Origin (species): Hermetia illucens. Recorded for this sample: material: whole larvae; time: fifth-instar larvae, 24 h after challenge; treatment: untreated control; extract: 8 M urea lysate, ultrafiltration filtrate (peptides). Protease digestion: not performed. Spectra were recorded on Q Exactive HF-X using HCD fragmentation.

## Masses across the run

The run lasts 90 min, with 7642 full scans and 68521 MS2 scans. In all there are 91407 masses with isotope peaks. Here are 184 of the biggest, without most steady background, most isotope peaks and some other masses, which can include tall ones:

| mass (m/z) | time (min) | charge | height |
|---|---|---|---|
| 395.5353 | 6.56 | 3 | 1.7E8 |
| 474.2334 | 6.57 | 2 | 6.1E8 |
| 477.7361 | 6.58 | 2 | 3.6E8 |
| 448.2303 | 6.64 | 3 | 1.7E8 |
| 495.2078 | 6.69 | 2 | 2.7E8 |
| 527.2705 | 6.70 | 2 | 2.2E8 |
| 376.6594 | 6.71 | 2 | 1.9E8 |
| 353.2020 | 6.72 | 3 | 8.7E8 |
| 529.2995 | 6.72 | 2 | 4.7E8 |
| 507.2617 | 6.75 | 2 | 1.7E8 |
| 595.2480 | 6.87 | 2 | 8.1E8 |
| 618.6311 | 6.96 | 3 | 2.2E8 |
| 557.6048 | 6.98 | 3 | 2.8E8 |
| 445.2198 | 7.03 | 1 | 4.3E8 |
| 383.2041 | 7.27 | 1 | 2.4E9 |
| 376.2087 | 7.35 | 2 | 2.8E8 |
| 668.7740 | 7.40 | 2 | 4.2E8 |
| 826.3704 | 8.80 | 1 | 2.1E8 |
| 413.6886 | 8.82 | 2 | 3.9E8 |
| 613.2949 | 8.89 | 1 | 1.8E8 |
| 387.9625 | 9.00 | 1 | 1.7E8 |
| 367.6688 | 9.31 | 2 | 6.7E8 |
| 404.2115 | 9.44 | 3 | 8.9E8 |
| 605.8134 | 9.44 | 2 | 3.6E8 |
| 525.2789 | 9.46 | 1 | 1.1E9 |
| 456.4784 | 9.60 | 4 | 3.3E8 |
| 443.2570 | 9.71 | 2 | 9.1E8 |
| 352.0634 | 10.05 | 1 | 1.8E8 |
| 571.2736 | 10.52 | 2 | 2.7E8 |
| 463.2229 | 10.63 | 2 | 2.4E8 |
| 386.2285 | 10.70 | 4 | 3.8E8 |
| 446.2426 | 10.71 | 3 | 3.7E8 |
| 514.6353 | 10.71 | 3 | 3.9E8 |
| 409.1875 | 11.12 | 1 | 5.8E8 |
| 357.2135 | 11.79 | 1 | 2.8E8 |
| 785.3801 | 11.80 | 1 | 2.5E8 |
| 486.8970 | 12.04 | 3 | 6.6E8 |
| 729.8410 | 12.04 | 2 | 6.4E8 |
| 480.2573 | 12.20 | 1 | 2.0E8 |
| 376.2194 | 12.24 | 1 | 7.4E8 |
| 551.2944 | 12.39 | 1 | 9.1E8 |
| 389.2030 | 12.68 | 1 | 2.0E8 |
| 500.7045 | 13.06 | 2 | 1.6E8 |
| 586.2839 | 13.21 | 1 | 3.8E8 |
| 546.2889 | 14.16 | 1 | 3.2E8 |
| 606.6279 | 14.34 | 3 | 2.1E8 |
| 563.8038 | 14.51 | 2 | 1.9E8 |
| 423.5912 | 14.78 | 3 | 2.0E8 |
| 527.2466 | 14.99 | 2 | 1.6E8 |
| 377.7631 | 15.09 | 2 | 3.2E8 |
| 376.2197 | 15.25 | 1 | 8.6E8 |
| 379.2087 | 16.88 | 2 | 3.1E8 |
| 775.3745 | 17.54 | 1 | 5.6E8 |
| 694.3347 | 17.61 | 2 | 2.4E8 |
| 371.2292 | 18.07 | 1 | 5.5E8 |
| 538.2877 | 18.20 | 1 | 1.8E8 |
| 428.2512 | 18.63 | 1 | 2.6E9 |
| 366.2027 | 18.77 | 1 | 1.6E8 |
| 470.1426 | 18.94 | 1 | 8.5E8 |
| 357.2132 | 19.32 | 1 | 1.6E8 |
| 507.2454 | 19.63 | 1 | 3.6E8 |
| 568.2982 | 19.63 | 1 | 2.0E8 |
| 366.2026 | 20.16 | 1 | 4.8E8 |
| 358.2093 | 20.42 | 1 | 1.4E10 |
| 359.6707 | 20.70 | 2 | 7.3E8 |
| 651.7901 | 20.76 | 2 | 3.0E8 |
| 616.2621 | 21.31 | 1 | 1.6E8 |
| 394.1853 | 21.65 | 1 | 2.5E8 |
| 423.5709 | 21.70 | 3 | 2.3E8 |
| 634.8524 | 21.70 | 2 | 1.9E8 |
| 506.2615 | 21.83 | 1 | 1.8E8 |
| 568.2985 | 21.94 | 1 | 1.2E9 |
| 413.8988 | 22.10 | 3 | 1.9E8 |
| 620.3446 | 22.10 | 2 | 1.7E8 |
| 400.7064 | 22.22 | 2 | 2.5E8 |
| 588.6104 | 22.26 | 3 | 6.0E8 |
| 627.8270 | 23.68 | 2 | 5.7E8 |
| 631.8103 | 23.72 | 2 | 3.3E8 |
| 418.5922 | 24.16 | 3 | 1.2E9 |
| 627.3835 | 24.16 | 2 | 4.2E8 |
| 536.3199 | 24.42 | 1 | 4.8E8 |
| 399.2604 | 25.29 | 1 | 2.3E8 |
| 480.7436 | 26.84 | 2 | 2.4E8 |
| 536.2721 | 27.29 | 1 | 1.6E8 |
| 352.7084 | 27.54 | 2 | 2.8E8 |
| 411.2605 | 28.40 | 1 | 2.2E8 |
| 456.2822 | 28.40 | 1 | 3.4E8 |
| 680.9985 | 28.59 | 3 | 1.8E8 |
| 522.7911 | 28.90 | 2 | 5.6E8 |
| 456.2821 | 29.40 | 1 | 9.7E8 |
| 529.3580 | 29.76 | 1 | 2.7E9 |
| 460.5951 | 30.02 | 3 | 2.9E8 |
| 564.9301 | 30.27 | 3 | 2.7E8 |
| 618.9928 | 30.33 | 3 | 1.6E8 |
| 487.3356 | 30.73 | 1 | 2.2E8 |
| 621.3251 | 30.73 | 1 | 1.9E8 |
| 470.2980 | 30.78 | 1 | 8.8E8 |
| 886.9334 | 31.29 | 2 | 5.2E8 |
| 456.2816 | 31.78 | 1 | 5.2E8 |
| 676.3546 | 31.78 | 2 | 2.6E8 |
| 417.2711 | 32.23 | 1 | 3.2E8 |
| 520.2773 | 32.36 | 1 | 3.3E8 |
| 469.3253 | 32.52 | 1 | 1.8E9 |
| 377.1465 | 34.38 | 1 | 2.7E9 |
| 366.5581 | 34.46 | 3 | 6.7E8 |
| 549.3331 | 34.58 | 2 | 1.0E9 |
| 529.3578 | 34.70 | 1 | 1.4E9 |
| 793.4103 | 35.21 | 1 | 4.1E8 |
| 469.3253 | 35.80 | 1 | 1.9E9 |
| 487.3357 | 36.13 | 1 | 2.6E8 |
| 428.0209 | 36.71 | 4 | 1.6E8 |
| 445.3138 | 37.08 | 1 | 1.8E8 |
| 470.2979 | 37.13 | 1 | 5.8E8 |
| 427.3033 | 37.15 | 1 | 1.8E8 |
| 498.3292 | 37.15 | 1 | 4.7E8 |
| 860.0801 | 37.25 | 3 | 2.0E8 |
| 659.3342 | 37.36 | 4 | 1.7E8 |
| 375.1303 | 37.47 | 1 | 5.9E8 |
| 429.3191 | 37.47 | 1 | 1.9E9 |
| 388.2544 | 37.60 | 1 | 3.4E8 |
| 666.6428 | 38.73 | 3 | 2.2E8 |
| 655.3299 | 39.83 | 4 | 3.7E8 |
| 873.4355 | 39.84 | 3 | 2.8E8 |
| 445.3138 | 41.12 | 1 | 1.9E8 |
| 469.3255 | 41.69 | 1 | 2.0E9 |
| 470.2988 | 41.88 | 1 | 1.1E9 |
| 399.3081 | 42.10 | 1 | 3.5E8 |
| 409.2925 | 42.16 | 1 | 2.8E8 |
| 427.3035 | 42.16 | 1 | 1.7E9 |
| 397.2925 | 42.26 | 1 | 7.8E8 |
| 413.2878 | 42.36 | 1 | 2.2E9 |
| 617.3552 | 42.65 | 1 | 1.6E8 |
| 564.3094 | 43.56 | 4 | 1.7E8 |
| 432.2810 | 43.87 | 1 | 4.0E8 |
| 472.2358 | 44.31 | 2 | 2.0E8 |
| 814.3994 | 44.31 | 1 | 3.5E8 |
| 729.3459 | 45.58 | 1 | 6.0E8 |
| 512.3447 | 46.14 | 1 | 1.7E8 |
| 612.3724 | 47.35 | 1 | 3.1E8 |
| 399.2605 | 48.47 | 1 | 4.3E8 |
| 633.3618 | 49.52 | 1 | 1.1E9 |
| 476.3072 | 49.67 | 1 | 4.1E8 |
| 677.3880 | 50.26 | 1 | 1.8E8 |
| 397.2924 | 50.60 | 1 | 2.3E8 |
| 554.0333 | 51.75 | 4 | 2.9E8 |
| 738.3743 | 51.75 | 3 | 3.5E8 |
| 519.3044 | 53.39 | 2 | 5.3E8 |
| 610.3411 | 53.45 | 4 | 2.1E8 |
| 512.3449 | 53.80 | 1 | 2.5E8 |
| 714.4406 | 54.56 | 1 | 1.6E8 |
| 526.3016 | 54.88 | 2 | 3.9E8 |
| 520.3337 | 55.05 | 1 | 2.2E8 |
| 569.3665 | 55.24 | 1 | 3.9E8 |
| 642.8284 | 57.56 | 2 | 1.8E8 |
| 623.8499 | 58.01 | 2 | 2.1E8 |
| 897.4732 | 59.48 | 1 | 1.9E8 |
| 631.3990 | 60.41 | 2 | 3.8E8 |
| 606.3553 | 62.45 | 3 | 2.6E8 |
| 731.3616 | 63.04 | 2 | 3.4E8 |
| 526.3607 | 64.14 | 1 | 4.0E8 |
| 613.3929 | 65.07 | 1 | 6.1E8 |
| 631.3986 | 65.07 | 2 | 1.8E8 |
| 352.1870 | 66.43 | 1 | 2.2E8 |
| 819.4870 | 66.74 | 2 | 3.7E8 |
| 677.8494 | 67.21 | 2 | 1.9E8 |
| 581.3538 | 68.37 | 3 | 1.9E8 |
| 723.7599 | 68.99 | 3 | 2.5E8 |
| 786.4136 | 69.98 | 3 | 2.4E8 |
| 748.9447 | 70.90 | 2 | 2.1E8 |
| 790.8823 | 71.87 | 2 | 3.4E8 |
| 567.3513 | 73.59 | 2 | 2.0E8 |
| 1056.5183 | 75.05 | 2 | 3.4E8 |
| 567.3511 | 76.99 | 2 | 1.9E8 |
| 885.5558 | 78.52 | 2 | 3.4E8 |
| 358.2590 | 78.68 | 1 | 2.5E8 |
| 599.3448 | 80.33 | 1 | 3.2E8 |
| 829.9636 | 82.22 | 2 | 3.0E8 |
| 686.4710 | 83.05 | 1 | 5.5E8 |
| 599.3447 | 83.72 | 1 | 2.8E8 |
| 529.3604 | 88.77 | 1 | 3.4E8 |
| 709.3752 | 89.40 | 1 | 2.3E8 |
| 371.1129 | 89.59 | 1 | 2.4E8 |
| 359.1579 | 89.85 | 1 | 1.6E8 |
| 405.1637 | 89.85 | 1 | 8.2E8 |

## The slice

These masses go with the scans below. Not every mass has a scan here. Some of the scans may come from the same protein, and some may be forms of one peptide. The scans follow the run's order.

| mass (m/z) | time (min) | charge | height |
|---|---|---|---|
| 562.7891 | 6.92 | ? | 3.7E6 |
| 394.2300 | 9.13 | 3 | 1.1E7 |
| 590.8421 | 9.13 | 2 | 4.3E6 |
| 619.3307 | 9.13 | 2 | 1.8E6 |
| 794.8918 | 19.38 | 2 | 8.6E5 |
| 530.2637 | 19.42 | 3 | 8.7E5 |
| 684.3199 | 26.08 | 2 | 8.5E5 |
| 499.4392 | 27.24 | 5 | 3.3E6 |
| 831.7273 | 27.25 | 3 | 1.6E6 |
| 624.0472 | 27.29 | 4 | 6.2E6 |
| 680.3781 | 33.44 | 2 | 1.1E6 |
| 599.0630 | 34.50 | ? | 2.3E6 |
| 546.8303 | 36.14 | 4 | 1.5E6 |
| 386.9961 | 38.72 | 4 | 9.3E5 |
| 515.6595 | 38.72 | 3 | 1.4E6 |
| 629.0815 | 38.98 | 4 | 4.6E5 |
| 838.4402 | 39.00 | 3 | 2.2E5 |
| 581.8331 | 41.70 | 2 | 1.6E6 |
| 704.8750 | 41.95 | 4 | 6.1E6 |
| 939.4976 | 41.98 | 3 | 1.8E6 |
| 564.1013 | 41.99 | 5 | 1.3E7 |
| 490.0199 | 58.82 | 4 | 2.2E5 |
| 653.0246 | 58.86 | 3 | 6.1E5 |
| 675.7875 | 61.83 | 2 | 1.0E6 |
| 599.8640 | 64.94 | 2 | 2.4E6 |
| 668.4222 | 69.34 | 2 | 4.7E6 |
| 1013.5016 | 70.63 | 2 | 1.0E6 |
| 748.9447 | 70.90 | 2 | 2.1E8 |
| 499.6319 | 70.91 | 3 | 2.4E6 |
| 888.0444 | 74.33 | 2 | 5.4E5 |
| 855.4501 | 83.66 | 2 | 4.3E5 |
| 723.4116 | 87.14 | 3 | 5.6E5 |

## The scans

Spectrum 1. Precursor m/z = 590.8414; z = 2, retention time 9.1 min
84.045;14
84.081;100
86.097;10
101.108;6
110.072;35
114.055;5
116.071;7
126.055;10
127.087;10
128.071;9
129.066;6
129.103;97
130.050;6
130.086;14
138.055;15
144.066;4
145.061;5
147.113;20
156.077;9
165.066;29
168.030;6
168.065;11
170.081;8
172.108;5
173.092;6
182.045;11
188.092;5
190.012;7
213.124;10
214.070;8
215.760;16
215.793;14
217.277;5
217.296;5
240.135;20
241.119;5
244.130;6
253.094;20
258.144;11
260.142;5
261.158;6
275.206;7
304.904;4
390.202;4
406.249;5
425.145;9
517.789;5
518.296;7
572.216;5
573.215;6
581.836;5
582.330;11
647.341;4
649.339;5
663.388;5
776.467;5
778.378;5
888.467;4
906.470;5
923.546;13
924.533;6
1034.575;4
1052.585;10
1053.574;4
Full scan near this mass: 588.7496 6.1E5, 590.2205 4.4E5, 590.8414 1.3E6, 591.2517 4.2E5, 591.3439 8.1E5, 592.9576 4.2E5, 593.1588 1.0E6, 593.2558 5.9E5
Assignment: KEFLEKMKK
Reliability: confident, 99%
From: ATP synthase F1 subunit epsilon (HERILL_LOCUS742, A0A7R8UAZ9)
Peak identities:
| m/z | ion |
|---|---|
| 147.113 | y1 |
| 275.206 | y2 |
| 406.249 | y3 |
| 663.388 | y5 |
| 776.467 | y6 |
| 923.546 | y7 |
| 1052.585 | y8 |
| 258.144 | b2 |
| 518.296 | b4 |
| 647.341 | b5 |
| 906.470 | b7 |
| 1034.575 | b8 |
| 517.789 | b8(2+) |
| 129.103 | y1-18 |
| 130.086 | y1-17 |
| 240.135 | b2-18 |
| 241.119 | b2-17 |
| 888.467 | b7-18 |
| 101.108 | a1 |
| 581.836 | p-18(2+) |
| 582.330 | p-17(2+) |
| 390.202 | int(EFL) |
| 84.045 | E-18 immonium |
| 84.081 | K-17 immonium |
| 86.097 | L/I immonium |

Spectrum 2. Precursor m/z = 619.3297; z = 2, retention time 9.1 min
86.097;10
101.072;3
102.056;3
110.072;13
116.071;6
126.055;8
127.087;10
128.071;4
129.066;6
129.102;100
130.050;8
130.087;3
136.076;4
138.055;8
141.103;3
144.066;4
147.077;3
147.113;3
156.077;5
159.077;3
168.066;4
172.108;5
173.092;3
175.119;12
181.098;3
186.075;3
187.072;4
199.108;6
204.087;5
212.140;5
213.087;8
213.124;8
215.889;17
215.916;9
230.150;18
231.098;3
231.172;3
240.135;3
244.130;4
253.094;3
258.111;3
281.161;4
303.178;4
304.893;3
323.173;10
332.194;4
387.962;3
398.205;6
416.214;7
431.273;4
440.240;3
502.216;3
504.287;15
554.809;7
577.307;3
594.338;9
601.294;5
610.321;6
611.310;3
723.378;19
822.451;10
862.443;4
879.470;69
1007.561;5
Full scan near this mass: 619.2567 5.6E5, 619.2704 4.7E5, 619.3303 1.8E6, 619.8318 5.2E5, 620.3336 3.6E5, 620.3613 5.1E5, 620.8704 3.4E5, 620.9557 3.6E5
Assignment: [Acetyl]-STKGVEYKQR
Reliability: confident, 99%
From: ATP-dependent 6-phosphofructokinase (HERILL_LOCUS14984, A0A7R8V545)
Peak identities:
| m/z | ion |
|---|---|
| 175.119 | y1 |
| 303.178 | y2 |
| 431.273 | y3 |
| 594.338 | y4 |
| 723.378 | y5 |
| 822.451 | y6 |
| 879.470 | y7 |
| 440.240 | y7(2+) |
| 1007.561 | y8 |
| 504.287 | y8(2+) |
| 554.809 | y9(2+) |
| 130.050 | b1 |
| 231.098 | b2 |
| 416.214 | b4 |
| 577.307 | y4-17 |
| 862.443 | y7-17 |
| 213.087 | b2-18 |
| 398.205 | b4-18 |
| 102.056 | a1 |
| 610.321 | p-18(2+) |
| 101.072 | Q immonium |
| 136.076 | Y immonium |

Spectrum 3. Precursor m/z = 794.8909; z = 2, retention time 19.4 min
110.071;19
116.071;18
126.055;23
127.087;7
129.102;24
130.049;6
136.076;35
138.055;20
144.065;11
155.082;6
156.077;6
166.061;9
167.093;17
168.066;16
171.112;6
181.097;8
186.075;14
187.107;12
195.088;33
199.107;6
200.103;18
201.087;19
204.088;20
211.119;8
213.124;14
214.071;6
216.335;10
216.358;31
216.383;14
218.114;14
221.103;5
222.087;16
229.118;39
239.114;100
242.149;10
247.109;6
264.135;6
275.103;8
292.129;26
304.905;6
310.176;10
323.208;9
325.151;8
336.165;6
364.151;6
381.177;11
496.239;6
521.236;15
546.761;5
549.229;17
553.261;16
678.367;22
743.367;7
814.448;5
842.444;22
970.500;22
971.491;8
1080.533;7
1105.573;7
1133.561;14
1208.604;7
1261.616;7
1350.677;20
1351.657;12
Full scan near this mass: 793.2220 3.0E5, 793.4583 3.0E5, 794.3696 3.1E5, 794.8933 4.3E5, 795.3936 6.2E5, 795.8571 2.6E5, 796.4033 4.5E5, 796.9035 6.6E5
Assignment: THPPKQEYVQYQA
Reliability: fairly confident, 90%
From: Uncharacterized protein (HERILL_LOCUS5472, A0A7R8UKW8)
Peak identities:
| m/z | ion |
|---|---|
| 218.114 | y2 |
| 381.177 | y3 |
| 1350.677 | y11 |
| 239.114 | b2 |
| 336.165 | b3 |
| 1080.533 | b9 |
| 1208.604 | b10 |
| 200.103 | y2-18 |
| 201.087 | y2-17 |
| 364.151 | y3-17 |
| 221.103 | b2-18 |
| 211.119 | a2 |
| 323.208 | int(PPK) |
| 743.367 | int(PPKQEY) |
| 110.071 | H immonium |
| 136.076 | Y immonium |

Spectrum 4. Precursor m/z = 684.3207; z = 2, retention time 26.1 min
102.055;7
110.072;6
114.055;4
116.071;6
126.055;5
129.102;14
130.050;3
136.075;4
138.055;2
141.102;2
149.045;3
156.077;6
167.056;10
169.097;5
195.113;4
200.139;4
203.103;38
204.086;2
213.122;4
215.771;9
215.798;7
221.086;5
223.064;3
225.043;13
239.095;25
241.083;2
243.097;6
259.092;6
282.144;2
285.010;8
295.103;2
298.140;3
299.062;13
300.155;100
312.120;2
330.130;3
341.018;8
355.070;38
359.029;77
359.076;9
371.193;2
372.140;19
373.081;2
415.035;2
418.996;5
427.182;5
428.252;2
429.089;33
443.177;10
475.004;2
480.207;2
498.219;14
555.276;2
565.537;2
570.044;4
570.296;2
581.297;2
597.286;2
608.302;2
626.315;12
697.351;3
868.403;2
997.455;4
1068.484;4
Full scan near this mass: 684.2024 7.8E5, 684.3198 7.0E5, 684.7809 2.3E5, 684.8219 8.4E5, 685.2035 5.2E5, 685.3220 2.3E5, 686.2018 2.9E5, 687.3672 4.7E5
Assignment: [Acetyl]-AEEAKPAEEAPPS
Reliability: confident, 99%
From: glutathione transferase (HERILL_LOCUS10520, A0A7R8YWF0)
Peak identities:
| m/z | ion |
|---|---|
| 203.103 | y2 |
| 300.155 | y3 |
| 371.193 | y4 |
| 114.055 | b1 |
| 243.097 | b2 |
| 372.140 | b3 |
| 443.177 | b4 |
| 868.403 | b8 |
| 997.455 | b9 |
| 1068.484 | b10 |
| 282.144 | y3-18 |
| 298.140 | int(PAE) |
| 312.120 | int(EEA-18) |
| 330.130 | int(EEA) |
| 427.182 | int(PAEE) |
| 498.219 | int(PAEEA) |
| 102.055 | E immonium |

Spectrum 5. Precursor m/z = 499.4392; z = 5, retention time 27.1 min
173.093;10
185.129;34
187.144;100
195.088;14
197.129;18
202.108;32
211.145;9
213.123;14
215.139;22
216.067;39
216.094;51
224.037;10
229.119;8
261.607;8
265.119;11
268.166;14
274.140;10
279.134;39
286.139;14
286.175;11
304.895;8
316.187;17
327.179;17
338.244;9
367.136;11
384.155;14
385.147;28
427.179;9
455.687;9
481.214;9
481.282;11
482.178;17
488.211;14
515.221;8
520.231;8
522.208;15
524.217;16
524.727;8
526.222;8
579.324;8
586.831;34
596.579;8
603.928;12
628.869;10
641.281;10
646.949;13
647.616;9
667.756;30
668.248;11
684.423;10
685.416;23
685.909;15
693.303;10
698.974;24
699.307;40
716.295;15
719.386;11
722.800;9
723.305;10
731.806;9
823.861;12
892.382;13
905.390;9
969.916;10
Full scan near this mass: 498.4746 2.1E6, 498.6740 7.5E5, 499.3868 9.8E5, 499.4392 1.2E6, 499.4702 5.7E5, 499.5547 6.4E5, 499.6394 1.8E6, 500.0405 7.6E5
Assignment: LATIGVEYALKGDDHGHGHHGGDH
Reliability: confident, 99%
From: NADH dehydrogenase [ubiquinone] 1 beta subcomplex subunit 3 (HERILL_LOCUS11919, A0A7R8V0J4)
Peak identities:
| m/z | ion |
|---|---|
| 385.147 | y4 |
| 522.208 | y5 |
| 261.607 | y5(2+) |
| 716.295 | y7 |
| 427.179 | y8(2+) |
| 455.687 | y9(2+) |
| 524.217 | y10(2+) |
| 667.756 | y13(2+) |
| 731.806 | y14(2+) |
| 488.211 | y14(3+) |
| 823.861 | y16(2+) |
| 905.390 | y17(2+) |
| 603.928 | y17(3+) |
| 969.916 | y18(2+) |
| 646.949 | y18(3+) |
| 698.974 | y20(3+) |
| 185.129 | b2 |
| 286.175 | b3 |
| 367.136 | y4-18 |
| 515.221 | y10-18(2+) |
| 722.800 | y14-18(2+) |
| 268.166 | b3-18 |
| 286.139 | int(GVE) |
| 699.307 | y20(3+) 13C |
| 723.305 | y14-18(2+) 13C |

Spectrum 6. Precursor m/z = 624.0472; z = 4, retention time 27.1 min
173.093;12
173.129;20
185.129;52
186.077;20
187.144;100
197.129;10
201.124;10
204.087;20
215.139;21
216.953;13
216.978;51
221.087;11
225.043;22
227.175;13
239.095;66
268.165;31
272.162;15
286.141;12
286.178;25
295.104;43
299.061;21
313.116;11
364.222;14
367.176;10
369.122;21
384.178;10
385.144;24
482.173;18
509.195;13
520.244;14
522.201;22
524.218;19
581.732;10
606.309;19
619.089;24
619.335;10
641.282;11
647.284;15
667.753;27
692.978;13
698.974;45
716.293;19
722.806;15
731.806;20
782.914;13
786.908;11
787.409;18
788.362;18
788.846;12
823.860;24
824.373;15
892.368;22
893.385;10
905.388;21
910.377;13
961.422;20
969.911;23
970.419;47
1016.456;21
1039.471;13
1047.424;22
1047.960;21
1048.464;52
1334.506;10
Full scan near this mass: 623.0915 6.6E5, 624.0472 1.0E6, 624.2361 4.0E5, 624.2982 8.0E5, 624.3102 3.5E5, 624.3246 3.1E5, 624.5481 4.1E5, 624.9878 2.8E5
The same neutral mass as scan 5, at another charge and at about the same time. Shared peaks include scan 5's y7, y10(2+), y13(2+), y14(2+), y16(2+), y17(2+), y18(2+) and y20(3+).
Assignment: LATIGVEYALKGDDHGHGHHGGDH
Reliability: confident, 99%
From: NADH dehydrogenase [ubiquinone] 1 beta subcomplex subunit 3 (HERILL_LOCUS11919, A0A7R8V0J4)
Peak identities:
| m/z | ion |
|---|---|
| 385.144 | y4 |
| 522.201 | y5 |
| 716.293 | y7 |
| 910.377 | y9 |
| 1047.424 | y10 |
| 524.218 | y10(2+) |
| 581.732 | y11(2+) |
| 1334.506 | y13 |
| 667.753 | y13(2+) |
| 731.806 | y14(2+) |
| 823.860 | y16(2+) |
| 905.388 | y17(2+) |
| 969.911 | y18(2+) |
| 1047.960 | y20(2+) |
| 698.974 | y20(3+) |
| 185.129 | b2 |
| 286.178 | b3 |
| 892.368 | y9-18 |
| 722.806 | y14-18(2+) |
| 268.165 | b3-18 |
| 272.162 | int(TIG) |
| 286.141 | int(GVE) |
| 970.419 | y18(2+) 13C |
| 1048.464 | y20(2+) 13C |

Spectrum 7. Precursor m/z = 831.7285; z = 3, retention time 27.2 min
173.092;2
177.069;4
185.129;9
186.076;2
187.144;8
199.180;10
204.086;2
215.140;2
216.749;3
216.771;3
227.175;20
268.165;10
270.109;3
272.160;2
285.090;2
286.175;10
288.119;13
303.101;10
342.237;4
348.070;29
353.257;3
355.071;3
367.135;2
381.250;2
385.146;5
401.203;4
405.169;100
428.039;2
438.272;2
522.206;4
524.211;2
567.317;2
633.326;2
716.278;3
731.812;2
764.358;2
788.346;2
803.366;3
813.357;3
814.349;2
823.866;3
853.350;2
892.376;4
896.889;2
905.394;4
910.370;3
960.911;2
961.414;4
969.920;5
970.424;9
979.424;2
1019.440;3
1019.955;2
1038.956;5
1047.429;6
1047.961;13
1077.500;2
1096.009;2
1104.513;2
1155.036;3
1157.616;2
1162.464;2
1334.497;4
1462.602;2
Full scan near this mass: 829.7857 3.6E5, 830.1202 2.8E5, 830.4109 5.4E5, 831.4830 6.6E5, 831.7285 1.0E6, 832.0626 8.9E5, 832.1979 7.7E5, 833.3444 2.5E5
The same neutral mass as scan 6, at another charge and at about the same time. Shared peaks include scan 6's y10, y10(2+), y13, y14(2+), y16(2+), y17(2+), y18(2+) and y20(2+).
Assignment: LATIGVEYALKGDDHGHGHHGGDH
Reliability: confident, 99%
From: NADH dehydrogenase [ubiquinone] 1 beta subcomplex subunit 3 (HERILL_LOCUS11919, A0A7R8V0J4)
Peak identities:
| m/z | ion |
|---|---|
| 385.146 | y4 |
| 522.206 | y5 |
| 716.278 | y7 |
| 853.350 | y8 |
| 910.370 | y9 |
| 1047.429 | y10 |
| 524.211 | y10(2+) |
| 1162.464 | y11 |
| 1334.497 | y13 |
| 1462.602 | y14 |
| 731.812 | y14(2+) |
| 788.346 | y15(2+) |
| 823.866 | y16(2+) |
| 905.394 | y17(2+) |
| 969.920 | y18(2+) |
| 1019.440 | y19(2+) |
| 1047.961 | y20(2+) |
| 1104.513 | y21(2+) |
| 1155.036 | y22(2+) |
| 185.129 | b2 |
| 286.175 | b3 |
| 367.135 | y4-18 |
| 896.889 | y17-17(2+) |
| 960.911 | y18-18(2+) |
| 961.414 | y18-17(2+) |
| 1038.956 | y20-18(2+) |
| 1096.009 | y21-17(2+) |
| 268.165 | b3-18 |
| 381.250 | b4-18 |
| 438.272 | b5-18 |
| 272.160 | int(TIG) |
| 970.424 | y18(2+) 13C |

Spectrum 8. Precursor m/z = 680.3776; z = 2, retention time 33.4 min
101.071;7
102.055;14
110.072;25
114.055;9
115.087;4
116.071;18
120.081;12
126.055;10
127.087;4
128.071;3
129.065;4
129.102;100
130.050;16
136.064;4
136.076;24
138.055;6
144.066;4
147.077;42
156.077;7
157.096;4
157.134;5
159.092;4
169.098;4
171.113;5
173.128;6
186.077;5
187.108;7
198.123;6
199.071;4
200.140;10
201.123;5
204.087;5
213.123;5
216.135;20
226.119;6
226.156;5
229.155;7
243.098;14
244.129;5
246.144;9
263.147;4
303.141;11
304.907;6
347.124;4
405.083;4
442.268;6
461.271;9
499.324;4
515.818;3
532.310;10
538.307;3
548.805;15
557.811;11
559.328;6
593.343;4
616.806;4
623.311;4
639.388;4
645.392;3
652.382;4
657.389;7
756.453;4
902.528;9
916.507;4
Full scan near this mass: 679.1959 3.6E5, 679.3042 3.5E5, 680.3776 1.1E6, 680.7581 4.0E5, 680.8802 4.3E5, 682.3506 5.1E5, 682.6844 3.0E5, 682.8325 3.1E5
Assignment: [Acetyl]-AESKGSLLAKSVQ
Reliability: confident, 98%
From: Endophilin-A (HERILL_LOCUS1116, A0A7R8YPW2)
Peak identities:
| m/z | ion |
|---|---|
| 147.077 | y1 |
| 246.144 | y2 |
| 461.271 | y4 |
| 532.310 | y5 |
| 645.392 | y6 |
| 902.528 | y9 |
| 515.818 | y10(2+) |
| 559.328 | y11(2+) |
| 114.055 | b1 |
| 243.098 | b2 |
| 557.811 | b11(2+) |
| 129.065 | y1-18 |
| 130.050 | y1-17 |
| 548.805 | b11-18(2+) |
| 101.071 | Q immonium |
| 102.055 | E immonium |

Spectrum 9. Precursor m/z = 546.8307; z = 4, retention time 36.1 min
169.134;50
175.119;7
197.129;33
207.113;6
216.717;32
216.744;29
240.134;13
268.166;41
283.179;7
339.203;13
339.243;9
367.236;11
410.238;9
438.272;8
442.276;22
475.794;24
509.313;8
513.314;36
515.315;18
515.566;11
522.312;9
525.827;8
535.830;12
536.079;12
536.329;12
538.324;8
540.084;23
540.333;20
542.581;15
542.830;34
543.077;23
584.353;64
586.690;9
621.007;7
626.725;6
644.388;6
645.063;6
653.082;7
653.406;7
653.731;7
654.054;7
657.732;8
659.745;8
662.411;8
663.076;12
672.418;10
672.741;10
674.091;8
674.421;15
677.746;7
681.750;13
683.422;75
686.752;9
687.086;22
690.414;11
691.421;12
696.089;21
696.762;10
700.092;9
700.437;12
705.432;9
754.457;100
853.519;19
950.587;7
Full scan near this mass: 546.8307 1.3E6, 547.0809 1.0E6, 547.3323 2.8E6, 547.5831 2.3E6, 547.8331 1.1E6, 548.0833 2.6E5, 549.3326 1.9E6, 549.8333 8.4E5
Assignment: no confident match

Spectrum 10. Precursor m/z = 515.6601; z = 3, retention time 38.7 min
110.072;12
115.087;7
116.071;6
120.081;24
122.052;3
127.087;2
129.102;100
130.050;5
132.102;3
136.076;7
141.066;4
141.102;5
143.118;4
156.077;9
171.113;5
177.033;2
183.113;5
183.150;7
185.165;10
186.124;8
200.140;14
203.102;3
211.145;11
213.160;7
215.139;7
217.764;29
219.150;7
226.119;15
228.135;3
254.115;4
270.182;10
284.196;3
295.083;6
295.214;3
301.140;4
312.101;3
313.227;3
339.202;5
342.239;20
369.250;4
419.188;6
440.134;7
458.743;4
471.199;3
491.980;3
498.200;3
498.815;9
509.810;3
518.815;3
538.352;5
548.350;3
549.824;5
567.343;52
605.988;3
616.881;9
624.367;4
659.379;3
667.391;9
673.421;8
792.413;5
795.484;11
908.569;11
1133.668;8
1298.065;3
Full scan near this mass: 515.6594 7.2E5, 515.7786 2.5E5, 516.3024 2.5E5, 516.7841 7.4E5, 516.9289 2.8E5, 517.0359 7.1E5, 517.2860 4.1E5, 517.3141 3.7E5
Assignment: AKLVPQLKELRLH
Reliability: confident, 99%
From: NADH dehydrogenase [ubiquinone] 1 alpha subcomplex subunit 2 (HERILL_LOCUS15229, A0A7R8V6C5)
Peak identities:
| m/z | ion |
|---|---|
| 156.077 | y1 |
| 538.352 | y4 |
| 667.391 | y5 |
| 795.484 | y6 |
| 908.569 | y7 |
| 518.815 | y8(2+) |
| 1133.668 | y9 |
| 567.343 | y9(2+) |
| 616.881 | y10(2+) |
| 673.421 | y11(2+) |
| 491.980 | y12(3+) |
| 200.140 | b2 |
| 313.227 | b3 |
| 509.810 | y8-18(2+) |
| 183.113 | b2-17 |
| 295.214 | b3-18 |
| 339.202 | int(PQL) |
| 110.072 | H immonium |

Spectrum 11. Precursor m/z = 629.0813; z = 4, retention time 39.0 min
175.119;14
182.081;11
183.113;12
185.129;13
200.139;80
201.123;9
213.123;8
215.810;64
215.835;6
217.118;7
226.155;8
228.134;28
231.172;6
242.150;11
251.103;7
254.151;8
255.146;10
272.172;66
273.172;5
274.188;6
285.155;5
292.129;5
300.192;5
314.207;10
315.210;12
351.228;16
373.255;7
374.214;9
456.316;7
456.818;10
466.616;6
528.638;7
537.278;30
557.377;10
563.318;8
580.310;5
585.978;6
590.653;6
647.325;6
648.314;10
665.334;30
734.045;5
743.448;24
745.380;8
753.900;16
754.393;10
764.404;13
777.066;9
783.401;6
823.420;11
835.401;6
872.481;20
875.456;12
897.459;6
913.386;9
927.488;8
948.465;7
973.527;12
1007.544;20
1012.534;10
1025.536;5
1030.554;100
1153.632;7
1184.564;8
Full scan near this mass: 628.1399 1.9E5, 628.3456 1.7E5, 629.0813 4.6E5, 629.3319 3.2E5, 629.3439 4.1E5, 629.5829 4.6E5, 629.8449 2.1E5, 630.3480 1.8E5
Assignment: ALEWIRTHPPKQEYVQYQAR
Reliability: fairly confident, 90%
From: Uncharacterized protein (HERILL_LOCUS5472, A0A7R8UKW8)
Peak identities:
| m/z | ion |
|---|---|
| 175.119 | y1 |
| 374.214 | y3 |
| 537.278 | y4 |
| 665.334 | y5 |
| 764.404 | y6 |
| 1184.564 | y9 |
| 734.045 | y17(3+) |
| 777.066 | y18(3+) |
| 185.129 | b2 |
| 1007.544 | b8 |
| 875.456 | b14(2+) |
| 648.314 | y5-17 |
| 745.380 | y12-17(2+) |
| 580.310 | int(PPKQE) |
Probable second peptide in the scan: NIGTEGEAIVVR (2+, m/z 629.34): b2 228.134, y2 274.188, b3 285.155, y3 373.255, y5 557.377, y8 872.481, y9 973.527, y10 1030.554

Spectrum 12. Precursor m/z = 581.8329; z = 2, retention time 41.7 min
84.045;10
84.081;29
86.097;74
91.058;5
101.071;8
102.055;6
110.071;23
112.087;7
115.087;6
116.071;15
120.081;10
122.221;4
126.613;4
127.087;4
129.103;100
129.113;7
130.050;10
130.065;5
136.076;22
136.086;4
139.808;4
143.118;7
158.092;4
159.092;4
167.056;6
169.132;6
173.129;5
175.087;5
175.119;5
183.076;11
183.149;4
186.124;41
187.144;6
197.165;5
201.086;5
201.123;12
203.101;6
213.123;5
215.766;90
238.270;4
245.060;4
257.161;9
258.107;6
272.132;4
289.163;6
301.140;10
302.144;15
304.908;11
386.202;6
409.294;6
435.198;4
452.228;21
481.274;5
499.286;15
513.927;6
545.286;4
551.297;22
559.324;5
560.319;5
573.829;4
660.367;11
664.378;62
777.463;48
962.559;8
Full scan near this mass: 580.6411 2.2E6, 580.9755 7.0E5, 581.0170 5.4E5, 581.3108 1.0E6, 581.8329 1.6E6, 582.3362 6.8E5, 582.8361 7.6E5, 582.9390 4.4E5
Assignment: [Acetyl]-SAGKILVYGGR
Reliability: confident, 99%
From: Dihydropteridine reductase (HERILL_LOCUS5413, A0A7R8UK67)
Peak identities:
| m/z | ion |
|---|---|
| 175.119 | y1 |
| 289.163 | y3 |
| 452.228 | y4 |
| 551.297 | y5 |
| 664.378 | y6 |
| 777.463 | y7 |
| 962.559 | y9 |
| 130.050 | b1 |
| 201.086 | b2 |
| 258.107 | b3 |
| 386.202 | b4 |
| 499.286 | b5 |
| 158.092 | y1-17 |
| 272.132 | y3-17 |
| 435.198 | y4-17 |
| 183.076 | b2-18 |
| 481.274 | b5-18 |
| 102.055 | a1 |
| 257.161 | int(AGK) |
| 84.081 | K-17 immonium |
| 86.097 | L/I immonium |
| 112.087 | R-17 immonium |
| 129.113 | R immonium |
| 136.076 | Y immonium |

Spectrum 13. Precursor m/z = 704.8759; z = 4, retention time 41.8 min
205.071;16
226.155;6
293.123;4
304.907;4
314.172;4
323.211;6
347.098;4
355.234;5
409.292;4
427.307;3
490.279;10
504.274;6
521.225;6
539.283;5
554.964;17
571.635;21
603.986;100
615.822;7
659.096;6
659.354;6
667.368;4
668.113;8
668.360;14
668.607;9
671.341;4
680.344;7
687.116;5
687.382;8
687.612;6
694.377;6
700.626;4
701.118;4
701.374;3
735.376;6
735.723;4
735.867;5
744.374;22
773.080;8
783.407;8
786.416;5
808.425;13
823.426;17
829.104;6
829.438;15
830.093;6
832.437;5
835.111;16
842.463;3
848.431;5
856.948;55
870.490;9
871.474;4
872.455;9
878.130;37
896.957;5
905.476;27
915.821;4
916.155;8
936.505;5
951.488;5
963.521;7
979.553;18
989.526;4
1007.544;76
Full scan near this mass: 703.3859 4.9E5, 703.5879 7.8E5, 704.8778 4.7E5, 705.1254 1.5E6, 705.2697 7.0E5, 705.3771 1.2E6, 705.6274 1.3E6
Against scan 11, the neutral mass is about 303.18 Da heavier. Shared peaks include that scan's b8. Moved by the same mass, divided by the ion's charge: scan 11's y17(3+) to 835.111 (y19(3+) here), y18(3+) to 878.130 (y20(3+) here).
Assignment: ALEWIRTHPPKQEYVQYQARRF
Reliability: confident, 99%
From: Uncharacterized protein (HERILL_LOCUS5472, A0A7R8UKW8)
Peak identities:
| m/z | ion |
|---|---|
| 615.822 | y9(2+) |
| 680.344 | y10(2+) |
| 744.374 | y11(2+) |
| 808.425 | y12(2+) |
| 539.283 | y12(3+) |
| 856.948 | y13(2+) |
| 571.635 | y13(3+) |
| 905.476 | y14(2+) |
| 603.986 | y14(3+) |
| 773.080 | y18(3+) |
| 835.111 | y19(3+) |
| 878.130 | y20(3+) |
| 915.821 | y21(3+) |
| 687.116 | y21(4+) |
| 314.172 | b3 |
| 870.490 | b7 |
| 1007.544 | b8 |
| 504.274 | b8(2+) |
| 832.437 | b20(3+) |
| 823.426 | y6-17 |
| 951.488 | y7-17 |
| 671.341 | y10-18(2+) |
| 735.867 | y11-17(2+) |
| 848.431 | y13-17(2+) |
| 896.957 | y14-17(2+) |
| 989.526 | b8-18 |
| 979.553 | a8 |
| 700.626 | p-17(4+) |
| 226.155 | int(PK) |
| 323.211 | int(PPK) |
| 916.155 | y21(3+) 13C |

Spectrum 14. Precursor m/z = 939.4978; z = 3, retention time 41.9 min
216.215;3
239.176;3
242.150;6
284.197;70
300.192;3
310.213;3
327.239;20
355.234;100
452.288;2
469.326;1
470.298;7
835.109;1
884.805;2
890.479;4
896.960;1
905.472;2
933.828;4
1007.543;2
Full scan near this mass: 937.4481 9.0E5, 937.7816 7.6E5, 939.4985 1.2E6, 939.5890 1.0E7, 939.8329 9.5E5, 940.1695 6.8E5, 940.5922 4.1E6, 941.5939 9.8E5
Same neutral mass as scan 13, in a different charge state and at about the same time. Recurring here: scan 13's b8, y14(2+) and y19(3+).
Assignment: ALEWIRTHPPKQEYVQYQARRF
Reliability: tentative, 60%
From: Uncharacterized protein (HERILL_LOCUS5472, A0A7R8UKW8), if the peptide is right
Peak identities:
| m/z | ion |
|---|---|
| 905.472 | y14(2+) |
| 835.109 | y19(3+) |
| 1007.543 | b8 |
| 896.960 | y14-17(2+) |
| 933.828 | p-17(3+) |

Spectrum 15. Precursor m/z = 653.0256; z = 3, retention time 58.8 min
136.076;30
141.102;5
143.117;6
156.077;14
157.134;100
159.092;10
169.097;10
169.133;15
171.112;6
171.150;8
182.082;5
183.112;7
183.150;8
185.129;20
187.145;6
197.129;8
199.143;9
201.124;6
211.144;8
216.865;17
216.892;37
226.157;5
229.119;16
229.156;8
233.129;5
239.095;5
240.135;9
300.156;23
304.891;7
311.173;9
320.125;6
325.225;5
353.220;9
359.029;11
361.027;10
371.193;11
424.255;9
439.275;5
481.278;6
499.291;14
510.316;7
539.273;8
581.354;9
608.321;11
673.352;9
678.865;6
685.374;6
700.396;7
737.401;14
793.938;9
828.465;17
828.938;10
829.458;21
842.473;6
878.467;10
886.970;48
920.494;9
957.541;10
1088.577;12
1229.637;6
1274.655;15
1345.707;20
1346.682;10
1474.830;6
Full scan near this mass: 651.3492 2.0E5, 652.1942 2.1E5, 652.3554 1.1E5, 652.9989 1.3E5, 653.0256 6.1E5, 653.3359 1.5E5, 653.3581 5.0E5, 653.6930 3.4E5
Assignment: AIDAIKAWMEKRPVTEV
Reliability: confident, 99%
From: glutathione transferase (HERILL_LOCUS10520, A0A7R8YWF0)
Peak identities:
| m/z | ion |
|---|---|
| 700.396 | y6 |
| 957.541 | y8 |
| 1088.577 | y9 |
| 1274.655 | y10 |
| 1345.707 | y11 |
| 673.352 | y11(2+) |
| 737.401 | y12(2+) |
| 793.938 | y13(2+) |
| 829.458 | y14(2+) |
| 886.970 | y15(2+) |
| 185.129 | b2 |
| 300.156 | b3 |
| 371.193 | b4 |
| 920.494 | b16(2+) |
| 229.119 | y2-18 |
| 878.467 | y15-17(2+) |
| 157.134 | a2 |
| 169.133 | int(PV-28) |
| 183.112 | int(VT-18) |
| 197.129 | int(PV) |
| 201.124 | int(VT) |
| 159.092 | W immonium |

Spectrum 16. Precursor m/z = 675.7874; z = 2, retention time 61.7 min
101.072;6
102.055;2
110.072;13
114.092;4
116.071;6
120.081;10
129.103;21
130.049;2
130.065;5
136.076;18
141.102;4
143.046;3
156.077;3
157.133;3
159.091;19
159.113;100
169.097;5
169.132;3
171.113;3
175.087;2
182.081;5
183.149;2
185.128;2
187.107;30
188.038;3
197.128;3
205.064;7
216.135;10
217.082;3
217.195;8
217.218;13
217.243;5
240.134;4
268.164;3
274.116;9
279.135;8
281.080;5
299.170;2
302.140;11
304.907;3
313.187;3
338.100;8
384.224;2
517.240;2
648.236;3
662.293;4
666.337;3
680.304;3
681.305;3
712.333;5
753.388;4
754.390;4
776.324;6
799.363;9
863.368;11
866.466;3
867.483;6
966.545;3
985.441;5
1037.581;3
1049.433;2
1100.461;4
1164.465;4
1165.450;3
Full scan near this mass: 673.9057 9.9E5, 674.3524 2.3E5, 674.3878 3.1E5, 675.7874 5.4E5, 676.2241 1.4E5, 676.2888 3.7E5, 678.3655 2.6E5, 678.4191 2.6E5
Assignment: SVDWSKYFGM[Oxidation]D
Reliability: confident, 98%
From: Uncharacterized protein (HERILL_LOCUS14197, A0A7R8V4B1)
Peak identities:
| m/z | ion |
|---|---|
| 281.080 | y2 |
| 338.100 | y3 |
| 648.236 | y5 |
| 776.324 | y6 |
| 863.368 | y7 |
| 1049.433 | y8 |
| 1164.465 | y9 |
| 187.107 | b2 |
| 302.140 | b3 |
| 217.082 | y2-64 |
| 712.333 | y6-64 |
| 799.363 | y7-64 |
| 985.441 | y8-64 |
| 1100.461 | y9-64 |
| 169.097 | b2-18 |
| 159.113 | a2 |
| 205.064 | int(GM[Oxidation]) |
| 216.135 | int(SK) |
| 274.116 | int(WS) |
| 517.240 | int(DWSK) |
| 120.081 | F immonium |
| 136.076 | Y immonium |
| 159.091 | W immonium |

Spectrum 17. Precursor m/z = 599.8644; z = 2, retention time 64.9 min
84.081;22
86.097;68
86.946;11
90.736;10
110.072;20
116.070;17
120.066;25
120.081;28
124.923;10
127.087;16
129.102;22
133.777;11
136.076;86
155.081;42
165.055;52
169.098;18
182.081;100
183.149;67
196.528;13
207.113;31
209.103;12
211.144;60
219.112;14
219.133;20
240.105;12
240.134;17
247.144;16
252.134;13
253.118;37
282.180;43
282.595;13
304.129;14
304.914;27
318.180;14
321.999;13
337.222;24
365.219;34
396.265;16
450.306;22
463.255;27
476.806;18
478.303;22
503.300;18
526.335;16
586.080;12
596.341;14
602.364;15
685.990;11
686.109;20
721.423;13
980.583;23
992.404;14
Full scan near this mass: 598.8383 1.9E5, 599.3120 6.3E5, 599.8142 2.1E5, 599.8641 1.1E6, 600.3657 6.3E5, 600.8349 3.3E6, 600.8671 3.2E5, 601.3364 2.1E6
Assignment: PGPLLGKVAFVT
Reliability: fairly confident, 85%
From: (3R)-3-hydroxyacyl-CoA dehydrogenase (HERILL_LOCUS13410, A0A7R8V2U1)
Peak identities:
| m/z | ion |
|---|---|
| 120.066 | y1 |
| 219.133 | y2 |
| 721.423 | y7 |
| 155.081 | b2 |
| 252.134 | b3 |
| 365.219 | b4 |
| 478.303 | b5 |
| 980.583 | b10 |
| 127.087 | a2 |
| 337.222 | a4 |
| 450.306 | a5 |
| 318.180 | int(VAF) |
| 84.081 | K-17 immonium |
| 86.097 | L/I immonium |
| 120.081 | F immonium |

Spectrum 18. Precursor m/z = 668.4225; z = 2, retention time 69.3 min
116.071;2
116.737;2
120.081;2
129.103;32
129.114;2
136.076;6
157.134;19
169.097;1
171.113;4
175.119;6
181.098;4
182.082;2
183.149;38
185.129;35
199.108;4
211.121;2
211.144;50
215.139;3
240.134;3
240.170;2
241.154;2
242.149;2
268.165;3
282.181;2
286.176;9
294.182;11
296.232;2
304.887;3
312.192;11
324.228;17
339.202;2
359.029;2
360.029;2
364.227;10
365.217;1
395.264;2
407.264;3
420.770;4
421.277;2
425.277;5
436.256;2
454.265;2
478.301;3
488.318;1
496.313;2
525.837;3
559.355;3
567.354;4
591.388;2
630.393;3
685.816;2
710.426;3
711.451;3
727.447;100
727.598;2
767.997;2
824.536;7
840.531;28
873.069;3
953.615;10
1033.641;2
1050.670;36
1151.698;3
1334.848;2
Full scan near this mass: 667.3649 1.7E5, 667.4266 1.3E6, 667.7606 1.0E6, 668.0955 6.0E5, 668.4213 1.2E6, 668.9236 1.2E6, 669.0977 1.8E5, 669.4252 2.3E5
Assignment: ALTPILPAATLVR
Reliability: confident, 99%
From: Uncharacterized protein (HERILL_LOCUS7918, A0A7R8YTS1)
Peak identities:
| m/z | ion |
|---|---|
| 175.119 | y1 |
| 488.318 | y4 |
| 559.355 | y5 |
| 630.393 | y6 |
| 727.447 | y7 |
| 364.227 | y7(2+) |
| 840.531 | y8 |
| 420.770 | y8(2+) |
| 953.615 | y9 |
| 1050.670 | y10 |
| 525.837 | y10(2+) |
| 185.129 | b2 |
| 286.176 | b3 |
| 496.313 | b5 |
| 710.426 | y7-17 |
| 1033.641 | y10-17 |
| 567.354 | y11-18(2+) |
| 268.165 | b3-18 |
| 365.217 | b4-18 |
| 478.301 | b5-18 |
| 591.388 | b6-18 |
| 157.134 | a2 |
| 169.097 | int(PA) |
| 171.113 | int(TP-28) |
| 181.098 | int(TP-18) |
| 183.149 | int(PI-28) |
| 199.108 | int(TP) |
| 211.144 | int(PI) |
| 215.139 | int(LT) |
| 240.134 | int(PAA) |
| 282.181 | int(LPA) |
| 294.182 | int(LTP-18) |
| 312.192 | int(LTP) |
| 324.228 | int(PIL) |
| 395.264 | int(ILPA) |
| 425.277 | int(LTPI) |
| 454.265 | int(PAATL) |
| 129.114 | R immonium |

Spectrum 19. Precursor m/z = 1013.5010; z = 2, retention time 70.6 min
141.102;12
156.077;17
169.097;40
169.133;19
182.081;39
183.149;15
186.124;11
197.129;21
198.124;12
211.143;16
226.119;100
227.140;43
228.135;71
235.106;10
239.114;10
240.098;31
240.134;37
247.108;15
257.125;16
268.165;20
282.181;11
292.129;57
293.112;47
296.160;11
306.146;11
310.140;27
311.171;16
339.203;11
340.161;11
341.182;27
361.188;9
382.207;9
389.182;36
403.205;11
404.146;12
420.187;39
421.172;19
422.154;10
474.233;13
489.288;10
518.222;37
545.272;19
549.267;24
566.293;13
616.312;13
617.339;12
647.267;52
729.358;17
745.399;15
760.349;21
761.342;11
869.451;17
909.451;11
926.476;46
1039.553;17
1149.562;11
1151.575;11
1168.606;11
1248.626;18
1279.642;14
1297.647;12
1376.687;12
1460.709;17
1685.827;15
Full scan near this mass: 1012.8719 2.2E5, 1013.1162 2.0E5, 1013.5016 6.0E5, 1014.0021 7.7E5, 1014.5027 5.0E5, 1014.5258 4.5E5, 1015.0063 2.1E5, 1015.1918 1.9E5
Assignment: [Acetyl]-ALNPQYEEIGKGFVQQY
Reliability: confident, 99%
From: NTF2 domain-containing protein (HERILL_LOCUS12671, A0A7R8V0X0)
Peak identities:
| m/z | ion |
|---|---|
| 182.081 | y1 |
| 310.140 | y2 |
| 869.451 | y7 |
| 926.476 | y8 |
| 1039.553 | y9 |
| 1168.606 | y10 |
| 1297.647 | y11 |
| 1460.709 | y12 |
| 1685.827 | y14 |
| 227.140 | b2 |
| 341.182 | b3 |
| 566.293 | b5 |
| 729.358 | b6 |
| 292.129 | y2-18 |
| 293.112 | y2-17 |
| 420.187 | y3-18 |
| 421.172 | y3-17 |
| 909.451 | y8-17 |
| 1151.575 | y10-17 |
| 1279.642 | y11-18 |
| 549.267 | b5-17 |
| 340.161 | int(NPQ) |
| 389.182 | int(PQY) |
| 404.146 | int(YEE-18) |
| 422.154 | int(YEE) |
| 518.222 | int(PQYE) |
| 647.267 | int(PQYEE) |
| 760.349 | int(PQYEEI) |

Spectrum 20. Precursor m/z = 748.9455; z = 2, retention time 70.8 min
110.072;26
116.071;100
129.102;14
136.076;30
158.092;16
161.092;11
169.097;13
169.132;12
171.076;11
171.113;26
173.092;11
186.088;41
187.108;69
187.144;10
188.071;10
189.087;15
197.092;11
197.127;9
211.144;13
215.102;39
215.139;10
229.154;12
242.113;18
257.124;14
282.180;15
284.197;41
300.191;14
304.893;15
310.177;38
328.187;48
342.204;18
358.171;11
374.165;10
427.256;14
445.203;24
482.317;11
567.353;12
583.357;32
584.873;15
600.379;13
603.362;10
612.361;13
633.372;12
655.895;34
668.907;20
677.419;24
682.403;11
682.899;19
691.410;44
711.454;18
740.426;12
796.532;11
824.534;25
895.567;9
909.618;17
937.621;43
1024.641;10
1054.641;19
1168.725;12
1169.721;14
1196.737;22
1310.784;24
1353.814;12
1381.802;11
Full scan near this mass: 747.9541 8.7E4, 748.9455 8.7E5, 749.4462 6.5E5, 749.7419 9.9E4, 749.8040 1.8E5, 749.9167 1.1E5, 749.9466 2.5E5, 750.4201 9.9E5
Assignment: [Acetyl]-ATIVRKLISTANAP
Reliability: confident, 99%
From: Uncharacterized protein (HERILL_LOCUS6017, A0A7R8ULW0)
Peak identities:
| m/z | ion |
|---|---|
| 116.071 | y1 |
| 187.108 | y2 |
| 215.102 | b2 |
| 328.187 | b3 |
| 427.256 | b4 |
| 583.357 | b5 |
| 711.454 | b6 |
| 824.534 | b7 |
| 937.621 | b8 |
| 1024.641 | b9 |
| 1196.737 | b11 |
| 1310.784 | b12 |
| 655.895 | b12(2+) |
| 1381.802 | b13 |
| 691.410 | b13(2+) |
| 169.097 | y2-18 |
| 197.092 | b2-18 |
| 310.177 | b3-18 |
| 682.403 | b13-18(2+) |
| 682.899 | b13-17(2+) |
| 300.191 | a3 |
| 1353.814 | a13 |
| 740.426 | p-17(2+) |
| 158.092 | int(AN-28) |
| 161.092 | int(ST-28) |
| 171.076 | int(ST-18) |
| 173.092 | int(TA) |
| 186.088 | int(AN) |
| 187.144 | int(TI-28) |
| 189.087 | int(ST) |
| 197.127 | int(TI-18) |
| 215.139 | int(TI) |
| 257.124 | int(ANA) |
| 358.171 | int(TANA) |
| 374.165 | int(STAN) |

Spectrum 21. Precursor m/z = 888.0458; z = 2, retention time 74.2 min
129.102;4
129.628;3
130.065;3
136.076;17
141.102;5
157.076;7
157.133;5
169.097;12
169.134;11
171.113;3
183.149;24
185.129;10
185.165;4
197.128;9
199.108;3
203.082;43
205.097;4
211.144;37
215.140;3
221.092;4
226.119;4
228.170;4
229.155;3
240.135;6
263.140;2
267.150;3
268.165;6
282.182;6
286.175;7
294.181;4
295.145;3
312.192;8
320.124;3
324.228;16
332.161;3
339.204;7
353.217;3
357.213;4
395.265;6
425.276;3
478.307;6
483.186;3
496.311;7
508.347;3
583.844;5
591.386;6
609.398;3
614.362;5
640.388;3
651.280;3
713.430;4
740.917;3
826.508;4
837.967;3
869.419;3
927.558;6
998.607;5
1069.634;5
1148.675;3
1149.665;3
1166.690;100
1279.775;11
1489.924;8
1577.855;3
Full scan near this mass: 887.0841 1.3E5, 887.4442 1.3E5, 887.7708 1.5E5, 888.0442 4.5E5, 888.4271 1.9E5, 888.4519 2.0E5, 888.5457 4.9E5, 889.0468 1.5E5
Against scan 18, this peptide measures about 439.25 Da heavier. Shared peaks include that scan's b2, b3 and b5. Shifted by that mass: that scan's y1 to 614.362 (y5 here), y4 to 927.558 (y8 here), y5 to 998.607 (y9 here), y6 to 1069.634 (y10 here), y7 to 1166.690 (y11 here).
Assignment: ALTPILPAATLVRTPQL
Reliability: confident, 99%
From: Uncharacterized protein (HERILL_LOCUS7918, A0A7R8YTS1)
Peak identities:
| m/z | ion |
|---|---|
| 357.213 | y3 |
| 614.362 | y5 |
| 713.430 | y6 |
| 826.508 | y7 |
| 927.558 | y8 |
| 998.607 | y9 |
| 1069.634 | y10 |
| 1166.690 | y11 |
| 583.844 | y11(2+) |
| 1279.775 | y12 |
| 640.388 | y12(2+) |
| 1489.924 | y14 |
| 185.129 | b2 |
| 286.175 | b3 |
| 496.311 | b5 |
| 609.398 | b6 |
| 339.204 | y3-18 |
| 1148.675 | y11-18 |
| 1149.665 | y11-17 |
| 268.165 | b3-18 |
| 478.307 | b5-18 |
| 591.386 | b6-18 |
| 157.133 | a2 |
| 141.102 | int(PA-28) |
| 169.097 | int(PA) |
| 171.113 | int(TP-28) |
| 183.149 | int(PI-28) |
| 197.128 | int(LT-18) |
| 199.108 | int(TP) |
| 211.144 | int(PI) |
| 215.140 | int(LT) |
| 226.119 | int(PQ) |
| 240.135 | int(PAA) |
| 282.182 | int(LPA) |
| 294.181 | int(LTP-18) |
| 312.192 | int(LTP) |
| 324.228 | int(PIL) |
| 353.217 | int(LPAA) |
| 395.265 | int(ILPA) |
| 425.276 | int(LTPI) |

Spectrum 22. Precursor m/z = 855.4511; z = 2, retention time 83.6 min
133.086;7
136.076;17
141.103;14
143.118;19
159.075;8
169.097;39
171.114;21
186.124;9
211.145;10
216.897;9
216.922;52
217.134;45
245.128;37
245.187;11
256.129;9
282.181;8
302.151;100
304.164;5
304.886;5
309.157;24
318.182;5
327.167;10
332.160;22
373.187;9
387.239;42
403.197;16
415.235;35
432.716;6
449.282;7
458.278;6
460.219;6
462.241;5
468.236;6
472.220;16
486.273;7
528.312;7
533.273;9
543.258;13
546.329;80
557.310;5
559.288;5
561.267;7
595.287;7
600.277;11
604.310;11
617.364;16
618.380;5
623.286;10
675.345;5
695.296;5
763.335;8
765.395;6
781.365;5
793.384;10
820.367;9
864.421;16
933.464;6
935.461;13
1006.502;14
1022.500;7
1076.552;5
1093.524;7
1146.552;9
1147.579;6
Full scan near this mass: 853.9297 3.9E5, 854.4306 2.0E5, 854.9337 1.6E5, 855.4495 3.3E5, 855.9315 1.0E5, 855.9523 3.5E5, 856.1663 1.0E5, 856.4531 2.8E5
Assignment: SAPAYAGYGLAAAPFGLL
Reliability: confident, 99%
From: Cuticle protein 16.5 (HERILL_LOCUS4716, A0A7R8YQF6)
Peak identities:
| m/z | ion |
|---|---|
| 245.187 | y2 |
| 449.282 | y4 |
| 546.329 | y5 |
| 617.364 | y6 |
| 159.075 | b2 |
| 256.129 | b3 |
| 327.167 | b4 |
| 561.267 | b6 |
| 781.365 | b8 |
| 1022.500 | b11 |
| 1093.524 | b12 |
| 309.157 | b4-18 |
| 472.220 | b5-18 |
| 543.258 | b6-18 |
| 600.277 | b7-18 |
| 763.335 | b8-18 |
| 820.367 | b9-18 |
| 933.464 | b10-18 |
| 1146.552 | b13-18 |
| 533.273 | a6 |
| 302.151 | int(PFG) |
| 318.182 | int(FGL) |
| 332.160 | int(PAY) |
| 373.187 | int(APFG) |
| 403.197 | int(APAY) |
| 415.235 | int(PFGL) |
| 460.219 | int(PAYAG) |
| 623.286 | int(PAYAGY) |
| 136.076 | Y immonium |

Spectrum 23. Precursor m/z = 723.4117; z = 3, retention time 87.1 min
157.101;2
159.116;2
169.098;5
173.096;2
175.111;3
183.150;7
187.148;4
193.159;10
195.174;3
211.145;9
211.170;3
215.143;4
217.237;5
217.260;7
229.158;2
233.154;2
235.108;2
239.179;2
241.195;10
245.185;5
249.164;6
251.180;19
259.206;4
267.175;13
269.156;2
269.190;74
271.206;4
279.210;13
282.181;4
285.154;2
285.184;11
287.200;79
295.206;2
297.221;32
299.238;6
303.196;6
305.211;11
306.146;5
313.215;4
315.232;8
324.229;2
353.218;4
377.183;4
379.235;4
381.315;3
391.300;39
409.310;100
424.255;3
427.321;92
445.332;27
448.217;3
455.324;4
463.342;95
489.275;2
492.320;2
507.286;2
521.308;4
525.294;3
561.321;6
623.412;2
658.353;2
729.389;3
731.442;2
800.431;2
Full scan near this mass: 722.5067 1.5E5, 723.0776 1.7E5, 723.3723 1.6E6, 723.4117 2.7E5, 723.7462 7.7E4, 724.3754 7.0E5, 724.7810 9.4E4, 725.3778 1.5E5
Assignment: none found

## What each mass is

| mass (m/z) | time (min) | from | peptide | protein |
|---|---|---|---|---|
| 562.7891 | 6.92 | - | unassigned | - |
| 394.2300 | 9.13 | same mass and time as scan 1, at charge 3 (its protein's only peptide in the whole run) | KEFLEKMKK | ATP synthase F1 subunit epsilon (A0A7R8UAZ9) (rests on one peptide) |
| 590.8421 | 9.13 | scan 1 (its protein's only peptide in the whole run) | KEFLEKMKK | ATP synthase F1 subunit epsilon (A0A7R8UAZ9) (rests on one peptide) |
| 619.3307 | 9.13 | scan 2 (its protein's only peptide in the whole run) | [Acetyl]-STKGVEYKQR | ATP-dependent 6-phosphofructokinase (A0A7R8V545) (rests on one peptide) |
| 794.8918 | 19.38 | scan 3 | THPPKQEYVQYQA | Uncharacterized protein (A0A7R8UKW8) |
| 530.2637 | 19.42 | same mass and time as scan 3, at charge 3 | THPPKQEYVQYQA | Uncharacterized protein (A0A7R8UKW8) |
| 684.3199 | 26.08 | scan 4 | [Acetyl]-AEEAKPAEEAPPS | glutathione transferase (A0A7R8YWF0) |
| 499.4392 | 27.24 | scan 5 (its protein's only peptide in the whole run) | LATIGVEYALKGDDHGHGHHGGDH | NADH dehydrogenase [ubiquinone] 1 beta subcomplex subunit 3 (A0A7R8V0J4) (rests on one peptide) |
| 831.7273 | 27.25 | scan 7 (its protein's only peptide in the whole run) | LATIGVEYALKGDDHGHGHHGGDH | NADH dehydrogenase [ubiquinone] 1 beta subcomplex subunit 3 (A0A7R8V0J4) (rests on one peptide) |
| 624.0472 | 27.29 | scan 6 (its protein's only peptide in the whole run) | LATIGVEYALKGDDHGHGHHGGDH | NADH dehydrogenase [ubiquinone] 1 beta subcomplex subunit 3 (A0A7R8V0J4) (rests on one peptide) |
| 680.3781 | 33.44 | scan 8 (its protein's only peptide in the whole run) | [Acetyl]-AESKGSLLAKSVQ | Endophilin-A (A0A7R8YPW2) (rests on one peptide) |
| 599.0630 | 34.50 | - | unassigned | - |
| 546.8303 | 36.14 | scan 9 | unassigned | - |
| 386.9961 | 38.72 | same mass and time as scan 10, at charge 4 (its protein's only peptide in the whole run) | AKLVPQLKELRLH | NADH dehydrogenase [ubiquinone] 1 alpha subcomplex subunit 2 (A0A7R8V6C5) (rests on one peptide) |
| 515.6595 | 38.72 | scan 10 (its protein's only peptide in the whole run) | AKLVPQLKELRLH | NADH dehydrogenase [ubiquinone] 1 alpha subcomplex subunit 2 (A0A7R8V6C5) (rests on one peptide) |
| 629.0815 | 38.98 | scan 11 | ALEWIRTHPPKQEYVQYQAR | Uncharacterized protein (A0A7R8UKW8) |
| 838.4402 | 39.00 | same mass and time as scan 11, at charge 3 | ALEWIRTHPPKQEYVQYQAR | Uncharacterized protein (A0A7R8UKW8) |
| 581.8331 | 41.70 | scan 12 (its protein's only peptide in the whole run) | [Acetyl]-SAGKILVYGGR | Dihydropteridine reductase (A0A7R8UK67) (rests on one peptide) |
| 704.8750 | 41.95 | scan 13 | ALEWIRTHPPKQEYVQYQARRF | Uncharacterized protein (A0A7R8UKW8) |
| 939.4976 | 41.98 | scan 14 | ALEWIRTHPPKQEYVQYQARRF (uncertain) | Uncharacterized protein (A0A7R8UKW8), if the peptide is right |
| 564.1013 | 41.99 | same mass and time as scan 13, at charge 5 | ALEWIRTHPPKQEYVQYQARRF | Uncharacterized protein (A0A7R8UKW8) |
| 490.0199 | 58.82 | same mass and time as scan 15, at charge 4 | AIDAIKAWMEKRPVTEV | glutathione transferase (A0A7R8YWF0) |
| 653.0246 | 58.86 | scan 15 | AIDAIKAWMEKRPVTEV | glutathione transferase (A0A7R8YWF0) |
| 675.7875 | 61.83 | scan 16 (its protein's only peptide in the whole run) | SVDWSKYFGM[Oxidation]D | Uncharacterized protein (A0A7R8V4B1) (rests on one peptide) |
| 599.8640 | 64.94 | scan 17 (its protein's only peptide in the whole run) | PGPLLGKVAFVT | (3R)-3-hydroxyacyl-CoA dehydrogenase (A0A7R8V2U1) (rests on one peptide) |
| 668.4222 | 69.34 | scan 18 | ALTPILPAATLVR | Uncharacterized protein (A0A7R8YTS1) |
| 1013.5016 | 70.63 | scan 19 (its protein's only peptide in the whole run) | [Acetyl]-ALNPQYEEIGKGFVQQY | NTF2 domain-containing protein (A0A7R8V0X0) (rests on one peptide) |
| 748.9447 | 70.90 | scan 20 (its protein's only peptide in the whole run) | [Acetyl]-ATIVRKLISTANAP | Uncharacterized protein (A0A7R8ULW0) (rests on one peptide) |
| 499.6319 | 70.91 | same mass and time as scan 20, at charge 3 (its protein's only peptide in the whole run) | [Acetyl]-ATIVRKLISTANAP | Uncharacterized protein (A0A7R8ULW0) (rests on one peptide) |
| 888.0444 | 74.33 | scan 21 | ALTPILPAATLVRTPQL | Uncharacterized protein (A0A7R8YTS1) |
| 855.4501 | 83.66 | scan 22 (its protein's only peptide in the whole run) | SAPAYAGYGLAAAPFGLL | Cuticle protein 16.5 (A0A7R8YQF6) (rests on one peptide) |
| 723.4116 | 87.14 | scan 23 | unassigned | - |

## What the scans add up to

- Scans 3, 11 and 13: 3 peptides of Uncharacterized protein (HERILL_LOCUS5472, A0A7R8UKW8). These scans cover residues 104-125 of its 125 residues. Scan 14 may belong here too.
- Scans 4 and 15: 2 peptides of glutathione transferase (HERILL_LOCUS10520, A0A7R8YWF0). These scans cover residues 2-14 and 213-229 of its 229 residues.
- Scans 18 and 21: 2 peptides of Uncharacterized protein (HERILL_LOCUS7918, A0A7R8YTS1). These scans cover residues 55-71 of its 191 residues.